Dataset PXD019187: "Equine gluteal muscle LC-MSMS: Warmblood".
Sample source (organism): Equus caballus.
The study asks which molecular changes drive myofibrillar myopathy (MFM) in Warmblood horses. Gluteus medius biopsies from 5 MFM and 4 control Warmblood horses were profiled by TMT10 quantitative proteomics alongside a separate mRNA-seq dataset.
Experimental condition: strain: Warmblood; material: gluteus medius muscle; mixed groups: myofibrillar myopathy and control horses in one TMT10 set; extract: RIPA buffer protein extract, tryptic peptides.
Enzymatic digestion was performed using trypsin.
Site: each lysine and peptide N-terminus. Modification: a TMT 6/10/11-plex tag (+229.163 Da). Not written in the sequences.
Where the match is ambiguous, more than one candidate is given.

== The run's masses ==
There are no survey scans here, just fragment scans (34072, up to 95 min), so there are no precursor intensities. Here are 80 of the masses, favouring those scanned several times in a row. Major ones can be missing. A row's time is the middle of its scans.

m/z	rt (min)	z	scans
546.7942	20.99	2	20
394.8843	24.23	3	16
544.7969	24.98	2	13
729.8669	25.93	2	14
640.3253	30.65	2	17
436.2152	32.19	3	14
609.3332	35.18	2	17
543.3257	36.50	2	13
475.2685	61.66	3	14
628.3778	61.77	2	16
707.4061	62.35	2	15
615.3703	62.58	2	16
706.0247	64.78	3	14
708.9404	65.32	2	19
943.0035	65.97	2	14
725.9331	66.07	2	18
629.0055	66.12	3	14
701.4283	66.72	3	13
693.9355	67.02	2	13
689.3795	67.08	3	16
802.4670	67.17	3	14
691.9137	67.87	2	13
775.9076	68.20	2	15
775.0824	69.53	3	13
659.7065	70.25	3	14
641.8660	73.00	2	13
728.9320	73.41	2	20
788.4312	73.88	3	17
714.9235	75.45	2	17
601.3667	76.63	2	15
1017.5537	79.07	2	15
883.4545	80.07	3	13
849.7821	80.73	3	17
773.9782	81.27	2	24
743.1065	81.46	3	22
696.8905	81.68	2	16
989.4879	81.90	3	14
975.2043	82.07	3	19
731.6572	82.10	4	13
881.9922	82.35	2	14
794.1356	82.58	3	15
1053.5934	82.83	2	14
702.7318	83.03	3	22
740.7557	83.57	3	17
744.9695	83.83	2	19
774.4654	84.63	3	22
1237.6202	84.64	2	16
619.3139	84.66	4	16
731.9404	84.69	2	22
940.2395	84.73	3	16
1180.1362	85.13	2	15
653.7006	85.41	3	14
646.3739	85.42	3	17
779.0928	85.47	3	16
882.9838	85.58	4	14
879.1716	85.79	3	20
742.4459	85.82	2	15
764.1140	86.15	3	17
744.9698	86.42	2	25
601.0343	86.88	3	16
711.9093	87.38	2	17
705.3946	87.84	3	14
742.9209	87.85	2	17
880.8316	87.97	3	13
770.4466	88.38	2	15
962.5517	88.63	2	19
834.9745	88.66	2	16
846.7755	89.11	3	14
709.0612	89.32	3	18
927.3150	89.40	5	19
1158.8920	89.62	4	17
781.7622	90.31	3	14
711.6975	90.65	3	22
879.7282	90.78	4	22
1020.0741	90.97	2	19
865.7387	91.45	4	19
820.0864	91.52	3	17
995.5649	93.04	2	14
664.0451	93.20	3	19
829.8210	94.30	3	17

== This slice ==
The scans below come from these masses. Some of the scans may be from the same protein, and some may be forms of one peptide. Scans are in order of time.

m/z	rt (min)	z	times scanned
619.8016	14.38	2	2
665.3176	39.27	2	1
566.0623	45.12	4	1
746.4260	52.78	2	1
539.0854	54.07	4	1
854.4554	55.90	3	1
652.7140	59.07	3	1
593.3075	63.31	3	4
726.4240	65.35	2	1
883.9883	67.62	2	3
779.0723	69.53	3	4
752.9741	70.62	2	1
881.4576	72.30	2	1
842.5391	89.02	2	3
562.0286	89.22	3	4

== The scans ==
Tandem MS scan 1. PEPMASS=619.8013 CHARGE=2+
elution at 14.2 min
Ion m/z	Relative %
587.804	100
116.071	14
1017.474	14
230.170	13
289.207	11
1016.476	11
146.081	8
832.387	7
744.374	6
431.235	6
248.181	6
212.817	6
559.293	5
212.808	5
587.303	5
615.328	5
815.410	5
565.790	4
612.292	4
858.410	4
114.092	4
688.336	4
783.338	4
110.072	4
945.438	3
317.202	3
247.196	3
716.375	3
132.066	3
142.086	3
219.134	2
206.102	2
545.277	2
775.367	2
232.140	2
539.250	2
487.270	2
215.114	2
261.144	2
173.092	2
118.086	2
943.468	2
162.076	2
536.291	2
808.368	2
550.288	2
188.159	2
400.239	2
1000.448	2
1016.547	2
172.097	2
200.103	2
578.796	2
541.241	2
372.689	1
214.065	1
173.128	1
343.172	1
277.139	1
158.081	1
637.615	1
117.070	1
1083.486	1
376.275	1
Candidates, best first:
- SM[+15.9949]SQEAQRG - 90%
Ions assigned: y2 = 232.140; y4 = 431.235; y6 = 688.336; y7 = 775.367; b1 = 317.202; b5 = 808.368; y2-NH3 = 215.114; y3-NH3 = 343.172; y8-CH4SO = 858.410; b2-CH4SO = 400.239; b3-CH4SO = 487.270; b4-CH4SO = 615.328; b5-CH4SO = 744.374; b6-CH4SO = 815.410; b7-CH4SO = 943.468; a1 = 289.207; precursor-CH4SO(2+) = 587.804; whole tag = 230.170

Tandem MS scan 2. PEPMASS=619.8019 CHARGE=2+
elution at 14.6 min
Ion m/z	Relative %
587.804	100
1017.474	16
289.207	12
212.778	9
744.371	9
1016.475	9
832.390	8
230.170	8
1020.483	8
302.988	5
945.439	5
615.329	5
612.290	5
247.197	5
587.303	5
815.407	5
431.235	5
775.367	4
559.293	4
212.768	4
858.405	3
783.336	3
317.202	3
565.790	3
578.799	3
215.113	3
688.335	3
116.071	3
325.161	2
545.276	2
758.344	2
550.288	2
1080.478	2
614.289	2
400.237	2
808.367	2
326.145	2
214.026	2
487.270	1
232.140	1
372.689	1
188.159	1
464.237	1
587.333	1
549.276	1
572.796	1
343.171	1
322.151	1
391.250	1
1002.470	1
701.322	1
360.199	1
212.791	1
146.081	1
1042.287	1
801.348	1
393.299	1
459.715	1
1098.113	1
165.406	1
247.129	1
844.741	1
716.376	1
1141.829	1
The same precursor as scan 1 and at about the same time. Shared peaks include that scan's b1, b5, y2, y4, y6 and y7.
Candidates, best first:
- SM[+15.9949]SQEAQRG - 90%
Ions assigned: y2 = 232.140; y3 = 360.199; y4 = 431.235; y6 = 688.335; y7 = 775.367; b1 = 317.202; b2 = 464.237; b5 = 808.367; y2-NH3 = 215.113; y3-NH3 = 343.171; y7-NH3 = 758.344; y8-CH4SO = 858.405; b2-CH4SO = 400.237; b3-CH4SO = 487.270; b4-CH4SO = 615.329; b5-CH4SO = 744.371; b6-CH4SO = 815.407; a1 = 289.207; precursor-CH4SO(2+) = 587.804; whole tag = 230.170

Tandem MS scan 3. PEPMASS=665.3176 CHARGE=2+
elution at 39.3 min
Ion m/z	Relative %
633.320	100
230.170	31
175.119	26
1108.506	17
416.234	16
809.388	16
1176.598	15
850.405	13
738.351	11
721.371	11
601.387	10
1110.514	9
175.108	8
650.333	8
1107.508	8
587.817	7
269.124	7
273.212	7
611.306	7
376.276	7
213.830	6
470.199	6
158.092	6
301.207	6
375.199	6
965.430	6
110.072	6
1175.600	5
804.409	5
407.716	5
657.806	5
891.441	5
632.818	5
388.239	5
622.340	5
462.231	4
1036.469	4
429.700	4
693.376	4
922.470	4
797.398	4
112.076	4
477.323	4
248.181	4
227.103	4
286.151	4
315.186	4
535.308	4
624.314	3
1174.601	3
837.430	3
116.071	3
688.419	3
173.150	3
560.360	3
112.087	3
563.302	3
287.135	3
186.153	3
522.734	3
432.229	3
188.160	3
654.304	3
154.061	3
Candidates, best first:
- ADFSAM[+15.9949]SAER - 99%
Ions assigned: y1 = 175.119; y3 = 375.199; y4 = 462.231; b1 = 301.207; b2 = 416.234; b3 = 563.302; b4 = 650.333; b5 = 721.371; y1-NH3 = 158.092; y2-H2O = 286.151; y2-NH3 = 287.135; y8-CH4SO = 850.405; y9-CH4SO = 965.430; b6-CH4SO = 804.409; b7-CH4SO = 891.441; a1 = 273.212; a2 = 388.239; a3 = 535.308; a4 = 622.340; a5 = 693.376; precursor-CH4SO(2+) = 633.320; immonium R-NH3 = 112.087; whole tag = 230.170

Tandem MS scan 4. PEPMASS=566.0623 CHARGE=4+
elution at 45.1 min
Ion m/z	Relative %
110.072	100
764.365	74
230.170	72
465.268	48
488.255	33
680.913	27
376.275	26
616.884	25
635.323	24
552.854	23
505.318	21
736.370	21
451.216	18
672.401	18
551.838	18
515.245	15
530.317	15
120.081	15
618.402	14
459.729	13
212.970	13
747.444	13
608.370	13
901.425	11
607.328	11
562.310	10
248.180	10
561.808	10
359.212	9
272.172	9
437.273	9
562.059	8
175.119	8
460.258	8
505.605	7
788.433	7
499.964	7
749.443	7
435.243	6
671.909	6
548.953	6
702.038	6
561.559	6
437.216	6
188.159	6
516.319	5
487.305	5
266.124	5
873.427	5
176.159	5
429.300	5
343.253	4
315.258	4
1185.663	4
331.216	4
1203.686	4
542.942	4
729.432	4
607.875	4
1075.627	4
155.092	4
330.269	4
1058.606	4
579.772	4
Candidates, best first:
- EEFEHQQKELEK - 99%
Ions assigned: y1 = 376.275; y2 = 505.318; y3 = 618.402; y4 = 747.444; y5(2+) = 552.854; y6(2+) = 616.884; y7(2+) = 680.913; y8(2+) = 749.443; y8(3+) = 499.964; b1 = 359.212; b2 = 488.255; b3 = 635.323; b4 = 764.365; b5 = 901.425; b5(2+) = 451.216; b6(2+) = 515.245; b8(3+) = 505.605; y2-H2O = 487.305; y4-H2O = 729.432; y6-H2O(2+) = 607.875; y6-NH3(2+) = 608.370; y7-H2O(2+) = 671.909; y7-NH3(2+) = 672.401; a1 = 331.216; a2 = 460.258; a3 = 607.328; a4 = 736.370; a5 = 873.427; precursor-H2O(4+) = 561.559; precursor-NH3(4+) = 561.808; HQ internal = 266.124; immonium H = 110.072; immonium F = 120.081; whole tag = 230.170; precursor-NH3(4+) 13C = 562.059; precursor-NH3(4+) 13C2 = 562.310

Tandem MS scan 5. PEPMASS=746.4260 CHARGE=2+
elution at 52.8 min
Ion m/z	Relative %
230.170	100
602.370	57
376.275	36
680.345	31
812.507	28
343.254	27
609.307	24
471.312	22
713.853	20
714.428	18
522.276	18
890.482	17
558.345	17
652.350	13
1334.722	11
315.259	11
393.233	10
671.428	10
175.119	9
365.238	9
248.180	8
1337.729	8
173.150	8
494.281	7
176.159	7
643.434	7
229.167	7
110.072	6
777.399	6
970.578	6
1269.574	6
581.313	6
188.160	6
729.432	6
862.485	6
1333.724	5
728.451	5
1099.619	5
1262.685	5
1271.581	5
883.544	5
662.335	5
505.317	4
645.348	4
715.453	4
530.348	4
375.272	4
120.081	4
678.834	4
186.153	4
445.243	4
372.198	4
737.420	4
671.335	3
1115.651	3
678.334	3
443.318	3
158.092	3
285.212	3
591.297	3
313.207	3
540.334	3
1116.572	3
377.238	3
Candidates, best first:
- YESAPLPEK - 99%
Ions assigned: y1 = 376.275; y2 = 505.317; y3 = 602.370; y4 = 715.453; y5 = 812.507; y6 = 883.544; y7 = 970.578; y8 = 1099.619; b1 = 393.233; b2 = 522.276; b3 = 609.307; b4 = 680.345; b5 = 777.399; b6 = 890.482; b8 = 1116.572; b3-H2O = 591.297; b4-H2O = 662.335; a1 = 365.238; a2 = 494.281; a3 = 581.313; a4 = 652.350; a6 = 862.485; precursor-H2O(2+) = 737.420; whole tag = 230.170

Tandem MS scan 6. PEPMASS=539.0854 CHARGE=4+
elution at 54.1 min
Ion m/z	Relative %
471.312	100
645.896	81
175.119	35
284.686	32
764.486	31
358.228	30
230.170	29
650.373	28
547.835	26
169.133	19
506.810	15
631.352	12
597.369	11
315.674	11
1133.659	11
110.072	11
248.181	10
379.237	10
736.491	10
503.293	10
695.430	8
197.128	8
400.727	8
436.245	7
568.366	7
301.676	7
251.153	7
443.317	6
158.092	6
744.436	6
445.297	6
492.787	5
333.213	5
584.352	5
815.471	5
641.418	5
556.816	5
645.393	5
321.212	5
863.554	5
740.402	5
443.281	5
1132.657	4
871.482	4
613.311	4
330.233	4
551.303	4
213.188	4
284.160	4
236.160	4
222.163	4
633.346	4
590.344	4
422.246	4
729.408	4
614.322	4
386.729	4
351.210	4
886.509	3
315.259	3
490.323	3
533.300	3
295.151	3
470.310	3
Candidates, best first:
- QLPPVVPVSKPGALHR - 99%
Ions assigned: y1 = 175.119; y6 = 650.373; y8(2+) = 547.835; y9(2+) = 597.369; y10(2+) = 645.896; y11(2+) = 695.430; b1 = 358.228; b2 = 471.312; b3 = 568.366; b5 = 764.486; b6 = 863.554; y1-NH3 = 158.092; y2-NH3 = 295.151; y6-NH3 = 633.346; a1 = 330.233; a2 = 443.317; a5 = 736.491; PV-CO internal = 169.133; PV internal = 197.128; PVS internal = 284.160; SK internal = 445.297; PVSK internal = 641.418; immonium H = 110.072; whole tag = 230.170

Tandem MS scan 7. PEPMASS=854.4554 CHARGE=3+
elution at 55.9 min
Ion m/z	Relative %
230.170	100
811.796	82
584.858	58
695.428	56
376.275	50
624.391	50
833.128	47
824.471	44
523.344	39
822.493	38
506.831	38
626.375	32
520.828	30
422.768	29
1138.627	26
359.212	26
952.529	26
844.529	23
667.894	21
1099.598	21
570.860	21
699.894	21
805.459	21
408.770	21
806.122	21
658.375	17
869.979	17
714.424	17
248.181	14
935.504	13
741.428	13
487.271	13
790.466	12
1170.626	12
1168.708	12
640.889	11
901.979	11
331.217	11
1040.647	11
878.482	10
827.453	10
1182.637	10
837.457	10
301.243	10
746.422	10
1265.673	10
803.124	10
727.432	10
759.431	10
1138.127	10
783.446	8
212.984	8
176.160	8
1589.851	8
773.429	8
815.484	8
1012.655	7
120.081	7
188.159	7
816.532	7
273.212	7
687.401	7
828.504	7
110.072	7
Candidates, best first:
- EQKPVQM[+15.9949]M[+15.9949]FQEATFK - 99%
Ions assigned: y1 = 376.275; y2 = 523.344; y3 = 624.391; y4 = 695.428; y5 = 824.471; y6 = 952.529; y7 = 1099.598; b1 = 359.212; b2 = 487.271; b3 = 844.529; b3(2+) = 422.768; b5 = 1040.647; b5(2+) = 520.828; b6 = 1168.708; b6(2+) = 584.858; b7(2+) = 658.375; y6-NH3 = 935.504; y8-CH4SO = 1182.637; a1 = 331.217; a3 = 816.532; a5 = 1012.655; precursor-CH4SO(3+) = 833.128; immonium F = 120.081; whole tag = 230.170

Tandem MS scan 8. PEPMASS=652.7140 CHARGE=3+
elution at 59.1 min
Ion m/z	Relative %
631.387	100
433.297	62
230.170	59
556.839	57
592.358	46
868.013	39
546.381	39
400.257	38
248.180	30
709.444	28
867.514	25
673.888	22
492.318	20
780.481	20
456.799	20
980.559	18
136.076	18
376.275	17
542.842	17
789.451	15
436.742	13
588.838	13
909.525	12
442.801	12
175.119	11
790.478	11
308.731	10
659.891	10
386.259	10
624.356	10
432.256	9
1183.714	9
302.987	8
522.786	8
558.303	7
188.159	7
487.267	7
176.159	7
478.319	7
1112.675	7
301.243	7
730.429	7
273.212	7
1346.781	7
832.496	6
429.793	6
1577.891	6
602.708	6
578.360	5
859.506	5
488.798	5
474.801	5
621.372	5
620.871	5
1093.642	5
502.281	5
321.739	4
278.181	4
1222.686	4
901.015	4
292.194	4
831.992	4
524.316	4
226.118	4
Candidates, best first:
- M[+15.9949]KEIAEAYLGK - 99%
Ions assigned: y1 = 376.275; y2 = 433.297; y3 = 546.381; y4 = 709.444; y5 = 780.481; y6 = 909.525; y7 = 980.559; y8 = 1093.642; y9 = 1222.686; y10(2+) = 790.478; b3(2+) = 432.256; b4(2+) = 488.798; b5(2+) = 524.316; b6(2+) = 588.838; b7(2+) = 624.356; b6-CH4SO = 1112.675; b7-CH4SO = 1183.714; precursor-CH4SO(3+) = 631.387; immonium Y = 136.076; whole tag = 230.170

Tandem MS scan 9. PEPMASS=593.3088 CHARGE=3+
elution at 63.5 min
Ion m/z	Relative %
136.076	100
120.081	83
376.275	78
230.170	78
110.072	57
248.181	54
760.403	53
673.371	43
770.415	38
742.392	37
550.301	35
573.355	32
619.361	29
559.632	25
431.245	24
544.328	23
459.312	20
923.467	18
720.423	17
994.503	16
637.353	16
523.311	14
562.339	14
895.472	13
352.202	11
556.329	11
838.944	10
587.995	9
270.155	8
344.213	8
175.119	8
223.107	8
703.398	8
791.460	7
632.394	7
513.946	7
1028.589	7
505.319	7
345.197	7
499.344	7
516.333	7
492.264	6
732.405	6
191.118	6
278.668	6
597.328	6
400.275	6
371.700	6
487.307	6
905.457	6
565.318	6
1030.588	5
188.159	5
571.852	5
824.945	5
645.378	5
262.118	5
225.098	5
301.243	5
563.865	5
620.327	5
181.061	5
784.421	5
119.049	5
Candidates, best first:
- NSLESYAFNM[+15.9949]K - 99%
Ions assigned: y1 = 376.275; y2 = 523.311; y3 = 637.353; y4 = 784.421; b1 = 344.213; b2 = 431.245; b3 = 544.328; b4 = 673.371; b5 = 760.403; b6 = 923.467; b7 = 994.503; y2-CH4SO = 459.312; y3-CH4SO = 573.355; y3-NH3 = 620.327; y4-CH4SO = 720.423; y5-CH4SO = 791.460; b5-H2O = 742.392; b6-H2O = 905.457; a3 = 516.333; a4 = 645.378; a5 = 732.405; a6 = 895.472; FN internal = 262.118; immonium F = 120.081; immonium Y = 136.076; whole tag = 230.170

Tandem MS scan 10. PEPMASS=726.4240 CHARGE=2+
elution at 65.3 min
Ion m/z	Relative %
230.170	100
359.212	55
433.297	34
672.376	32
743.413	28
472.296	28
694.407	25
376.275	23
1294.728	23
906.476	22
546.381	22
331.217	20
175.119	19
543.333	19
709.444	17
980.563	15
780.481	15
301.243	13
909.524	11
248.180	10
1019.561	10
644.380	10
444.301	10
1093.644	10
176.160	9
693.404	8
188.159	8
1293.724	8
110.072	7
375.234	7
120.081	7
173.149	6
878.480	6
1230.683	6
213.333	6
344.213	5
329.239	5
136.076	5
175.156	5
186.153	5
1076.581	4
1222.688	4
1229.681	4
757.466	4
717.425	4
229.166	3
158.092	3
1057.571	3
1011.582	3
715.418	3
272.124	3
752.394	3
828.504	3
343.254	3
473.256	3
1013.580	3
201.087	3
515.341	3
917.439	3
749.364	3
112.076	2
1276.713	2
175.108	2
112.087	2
Compared with scan 8, this peptide measures about 504.29 Da lighter. Shared peaks include that scan's y1, y2, y3, y4, y5, y6, y7 and y8.
Candidates, best first:
- EIAEAYLGK - 99%
Ions assigned: y1 = 376.275; y2 = 433.297; y3 = 546.381; y4 = 709.444; y5 = 780.481; y6 = 909.524; y7 = 980.563; y8 = 1093.644; b1 = 359.212; b2 = 472.296; b3 = 543.333; b4 = 672.376; b5 = 743.413; b6 = 906.476; b7 = 1019.561; b8 = 1076.581; a1 = 331.217; a2 = 444.301; a3 = 515.341; a4 = 644.380; a5 = 715.418; a6 = 878.480; precursor-H2O(2+) = 717.425; AE internal = 201.087; AEA internal = 272.124; immonium Y = 136.076; whole tag = 230.170

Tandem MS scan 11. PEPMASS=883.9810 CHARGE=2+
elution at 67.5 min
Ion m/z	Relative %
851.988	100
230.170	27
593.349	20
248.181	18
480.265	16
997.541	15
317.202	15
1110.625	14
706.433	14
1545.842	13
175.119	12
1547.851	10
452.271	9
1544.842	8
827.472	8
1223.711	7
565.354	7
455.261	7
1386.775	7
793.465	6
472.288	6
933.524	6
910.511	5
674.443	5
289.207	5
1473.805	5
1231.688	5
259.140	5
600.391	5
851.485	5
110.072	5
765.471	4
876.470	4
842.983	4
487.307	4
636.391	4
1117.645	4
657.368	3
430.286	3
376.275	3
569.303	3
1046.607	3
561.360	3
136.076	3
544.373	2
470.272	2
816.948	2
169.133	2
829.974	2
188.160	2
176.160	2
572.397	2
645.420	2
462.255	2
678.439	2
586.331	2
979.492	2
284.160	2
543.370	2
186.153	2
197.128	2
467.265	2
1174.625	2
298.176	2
Candidates, best first:
- SYLLSM[+15.9949]GIANPVTR - 99%
Ions assigned: y1 = 175.119; y4 = 472.288; y5 = 586.331; y6 = 657.368; y8 = 827.472; y11 = 1174.625; b1 = 317.202; b2 = 480.265; b3 = 593.349; b4 = 706.433; b5 = 793.465; y2-NH3 = 259.140; y4-NH3 = 455.261; y5-NH3 = 569.303; y9-CH4SO = 910.511; y10-CH4SO = 997.541; y11-CH4SO = 1110.625; y12-CH4SO = 1223.711; y13-CH4SO = 1386.775; b2-H2O = 462.255; b7-CH4SO = 933.524; b8-CH4SO = 1046.607; b9-CH4SO = 1117.645; b10-CH4SO = 1231.688; b12-H2O = 1473.805; a1 = 289.207; a2 = 452.271; a3 = 565.354; a4 = 678.439; a5 = 765.471; precursor-CH4SO(2+) = 851.988; PVT internal = 298.176; immonium Y = 136.076; whole tag = 230.170

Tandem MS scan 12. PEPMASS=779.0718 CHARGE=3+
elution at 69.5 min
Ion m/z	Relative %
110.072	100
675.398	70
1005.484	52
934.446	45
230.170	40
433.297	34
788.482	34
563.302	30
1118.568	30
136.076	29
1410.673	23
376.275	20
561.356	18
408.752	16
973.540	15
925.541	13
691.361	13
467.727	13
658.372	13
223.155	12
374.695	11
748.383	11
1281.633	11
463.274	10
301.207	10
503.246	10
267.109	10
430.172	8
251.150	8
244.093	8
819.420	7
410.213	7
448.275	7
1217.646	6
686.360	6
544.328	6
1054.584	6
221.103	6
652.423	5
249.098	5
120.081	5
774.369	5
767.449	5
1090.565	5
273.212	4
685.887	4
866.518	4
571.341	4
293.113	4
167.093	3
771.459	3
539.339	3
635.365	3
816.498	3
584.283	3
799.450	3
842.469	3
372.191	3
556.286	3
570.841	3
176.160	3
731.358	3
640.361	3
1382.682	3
Candidates, best first: unidentified

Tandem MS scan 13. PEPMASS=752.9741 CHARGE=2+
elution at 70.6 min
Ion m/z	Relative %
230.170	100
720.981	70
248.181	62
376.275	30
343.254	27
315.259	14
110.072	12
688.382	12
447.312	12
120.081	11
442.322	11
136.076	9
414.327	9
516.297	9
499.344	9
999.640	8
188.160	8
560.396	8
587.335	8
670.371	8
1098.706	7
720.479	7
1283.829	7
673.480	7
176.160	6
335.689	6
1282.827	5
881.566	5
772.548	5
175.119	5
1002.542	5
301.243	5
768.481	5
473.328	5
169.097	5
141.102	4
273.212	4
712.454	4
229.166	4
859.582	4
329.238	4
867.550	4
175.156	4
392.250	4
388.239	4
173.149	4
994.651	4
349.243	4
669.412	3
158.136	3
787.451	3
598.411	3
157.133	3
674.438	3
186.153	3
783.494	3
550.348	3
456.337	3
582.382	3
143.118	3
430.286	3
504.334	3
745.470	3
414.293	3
Candidates, best first:
- LVGM[+15.9949]SVLLAK - 99%
Ions assigned: y1 = 376.275; y2 = 447.312; y3 = 560.396; y4 = 673.480; y5 = 772.548; y6 = 859.582; b1 = 343.254; b2 = 442.322; b3 = 499.344; y8-CH4SO = 999.640; y9-CH4SO = 1098.706; b4-CH4SO = 582.382; b5-CH4SO = 669.412; b6-CH4SO = 768.481; b7-CH4SO = 881.566; b8-CH4SO = 994.651; a1 = 315.259; a2 = 414.327; precursor-CH4SO(2+) = 720.981; whole tag = 230.170

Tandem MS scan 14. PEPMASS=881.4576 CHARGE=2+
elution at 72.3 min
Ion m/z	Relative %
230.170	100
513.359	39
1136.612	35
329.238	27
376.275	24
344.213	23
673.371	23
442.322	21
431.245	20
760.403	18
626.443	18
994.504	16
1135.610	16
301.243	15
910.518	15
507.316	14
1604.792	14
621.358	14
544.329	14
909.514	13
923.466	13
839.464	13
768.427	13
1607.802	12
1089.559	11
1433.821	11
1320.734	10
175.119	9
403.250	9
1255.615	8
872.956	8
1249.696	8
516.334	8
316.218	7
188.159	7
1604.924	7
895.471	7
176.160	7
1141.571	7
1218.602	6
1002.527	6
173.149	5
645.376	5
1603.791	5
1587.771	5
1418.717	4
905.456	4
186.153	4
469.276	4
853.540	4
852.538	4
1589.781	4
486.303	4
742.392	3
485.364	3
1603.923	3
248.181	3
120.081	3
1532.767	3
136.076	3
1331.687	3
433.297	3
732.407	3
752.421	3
Relative to scan 9, the neutral mass is about 16.00 Da lighter. The peaks in common include scan 9's b1, b2, b3, b4, b5, b6, b7 and y1. Shifted by that mass: that scan's y2 to 507.316, y3 to 621.358, y4 to 768.427.
Candidates, best first:
- NSLESYAFNMK - 99%
Ions assigned: y1 = 376.275; y2 = 507.316; y3 = 621.358; y4 = 768.427; y5 = 839.464; y6 = 1002.527; y7 = 1089.559; y8 = 1218.602; y9 = 1331.687; y10 = 1418.717; b1 = 344.213; b2 = 431.245; b3 = 544.329; b4 = 673.371; b5 = 760.403; b6 = 923.466; b7 = 994.504; b8 = 1141.571; b9 = 1255.615; b5-H2O = 742.392; b6-H2O = 905.456; a1 = 316.218; a2 = 403.250; a3 = 516.334; a4 = 645.376; a5 = 732.407; a6 = 895.471; precursor-NH3(2+) = 872.956; immonium F = 120.081; immonium Y = 136.076; whole tag = 230.170
Further peaks fit a co-eluting peptide: VLALPEPSPAAPTLR/2 at m/z 881.02, with y1 = 175.119; b2 = 442.322; y4 = 486.303; b3 = 513.359; b4 = 626.443; b6 = 852.538; y9 = 909.514; y11 = 1135.610

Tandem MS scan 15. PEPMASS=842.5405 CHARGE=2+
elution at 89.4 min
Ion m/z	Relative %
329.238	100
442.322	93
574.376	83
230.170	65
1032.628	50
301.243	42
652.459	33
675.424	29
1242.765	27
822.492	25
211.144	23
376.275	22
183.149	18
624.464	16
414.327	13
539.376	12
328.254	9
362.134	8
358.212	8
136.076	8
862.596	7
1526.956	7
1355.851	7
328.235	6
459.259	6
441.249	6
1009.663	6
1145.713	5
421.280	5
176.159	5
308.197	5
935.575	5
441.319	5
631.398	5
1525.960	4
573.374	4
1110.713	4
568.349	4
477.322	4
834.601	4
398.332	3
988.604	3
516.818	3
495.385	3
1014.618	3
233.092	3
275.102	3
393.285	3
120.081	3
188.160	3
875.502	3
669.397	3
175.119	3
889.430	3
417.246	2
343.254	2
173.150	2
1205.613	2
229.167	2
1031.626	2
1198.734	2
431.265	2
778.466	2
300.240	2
Candidates, best first:
- VLPLPIFTPTK - 99%
Ions assigned: y1 = 376.275; y2 = 477.322; y3 = 574.376; y4 = 675.424; y5 = 822.492; y6 = 935.575; y7 = 1032.628; y7(2+) = 516.818; y8 = 1145.713; y9 = 1242.765; y10 = 1355.851; b1 = 329.238; b2 = 442.322; b3 = 539.376; b4 = 652.459; b6 = 862.596; b7 = 1009.663; b8 = 1110.713; y7-H2O = 1014.618; a1 = 301.243; a2 = 414.327; a4 = 624.464; a6 = 834.601; LP-CO internal = 183.149; LP internal = 211.144; PLP internal = 308.197; PIF internal = 358.212; LPLP internal = 421.280; PIFT internal = 459.259; PLPIF internal = 568.349; PLPIFT internal = 669.397; immonium F = 120.081; whole tag = 230.170

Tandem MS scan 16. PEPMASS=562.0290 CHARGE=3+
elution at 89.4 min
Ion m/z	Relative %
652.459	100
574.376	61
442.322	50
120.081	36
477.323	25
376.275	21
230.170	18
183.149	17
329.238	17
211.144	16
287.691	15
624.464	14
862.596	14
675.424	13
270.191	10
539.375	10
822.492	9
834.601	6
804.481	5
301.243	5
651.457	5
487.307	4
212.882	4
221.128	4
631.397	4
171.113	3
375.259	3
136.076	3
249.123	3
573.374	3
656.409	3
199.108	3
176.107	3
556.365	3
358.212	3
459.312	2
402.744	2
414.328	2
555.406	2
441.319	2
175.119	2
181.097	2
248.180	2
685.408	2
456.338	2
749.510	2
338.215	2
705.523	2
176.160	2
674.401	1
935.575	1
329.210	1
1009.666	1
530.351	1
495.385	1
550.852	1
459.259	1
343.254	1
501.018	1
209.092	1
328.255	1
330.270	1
Same neutral mass as scan 15, in a different charge state and at about the same time. The peaks in common include that scan's b6, b7, y1, y2, y3, y4, y5 and y6.
Candidates, best first:
- VLPLPIFTPTK - 99%
Ions assigned: y1 = 376.275; y2 = 477.323; y3 = 574.376; y3(2+) = 287.691; y4 = 675.424; y4(2+) = 338.215; y5 = 822.492; y6 = 935.575; b1 = 329.238; b2 = 442.322; b3 = 539.375; b4 = 652.459; b5 = 749.510; b6 = 862.596; b7 = 1009.666; y2-H2O = 459.312; y3-H2O = 556.365; y4-H2O(2+) = 329.210; y5-H2O = 804.481; y5-H2O(2+) = 402.744; a1 = 301.243; a2 = 414.328; a4 = 624.464; a6 = 834.601; TP-CO internal = 171.113; TP-H2O internal = 181.097; LP-CO internal = 183.149; TP internal = 199.108; LP internal = 211.144; FT-CO internal = 221.128; FT internal = 249.123; PIF internal = 358.212; PIFT internal = 459.259; immonium F = 120.081; whole tag = 230.170

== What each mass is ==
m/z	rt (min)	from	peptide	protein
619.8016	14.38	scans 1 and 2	SM[+15.9949]SQEAQRG	TCAP
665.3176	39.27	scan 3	ADFSAM[+15.9949]SAER	SERPINB9
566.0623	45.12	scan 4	EEFEHQQKELEK	HSPA8
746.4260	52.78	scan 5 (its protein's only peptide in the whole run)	YESAPLPEK	TMEM126A (rests on one peptide)
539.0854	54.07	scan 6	QLPPVVPVSKPGALHR	TCAP
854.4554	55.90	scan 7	EQKPVQM[+15.9949]M[+15.9949]FQEATFK	SERPINB9
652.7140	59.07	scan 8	M[+15.9949]KEIAEAYLGK	HSPA8
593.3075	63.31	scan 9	NSLESYAFNM[+15.9949]K	HSPA8
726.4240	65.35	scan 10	EIAEAYLGK	HSPA8
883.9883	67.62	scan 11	SYLLSM[+15.9949]GIANPVTR	VPS36
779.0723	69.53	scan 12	not assigned	-
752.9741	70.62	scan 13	LVGM[+15.9949]SVLLAK	VPS36
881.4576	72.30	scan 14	NSLESYAFNMK	HSPA8
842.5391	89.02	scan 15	VLPLPIFTPTK	TCAP
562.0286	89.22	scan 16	VLPLPIFTPTK	TCAP

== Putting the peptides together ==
- Scans 1, 2, 6, 15 and 16: 3 peptides of Telethonin (TCAP, F6ZRJ3). These scans cover residues 64-74, 114-129 and 134-142 of its 142 residues.
- Scans 3 and 7: 2 peptides of Serpin B8 (SERPINB9, A0A9L0RGU0). These scans cover residues 197-211 and 304-313 of its 381 residues.
- Scans 4, 8, 9, 10 and 14: 4 peptides of Heat shock cognate 71 kDa protein (HSPA8, A2Q0Z1). These scans cover residues 127-137, 540-550 and 590-601 of its 646 residues.
- Scans 11 and 13: 2 peptides of Vacuolar protein-sorting-associated protein 36 (VPS36, A0A9L0TQR9). These scans cover residues 209-222 and 312-321 of its 353 residues.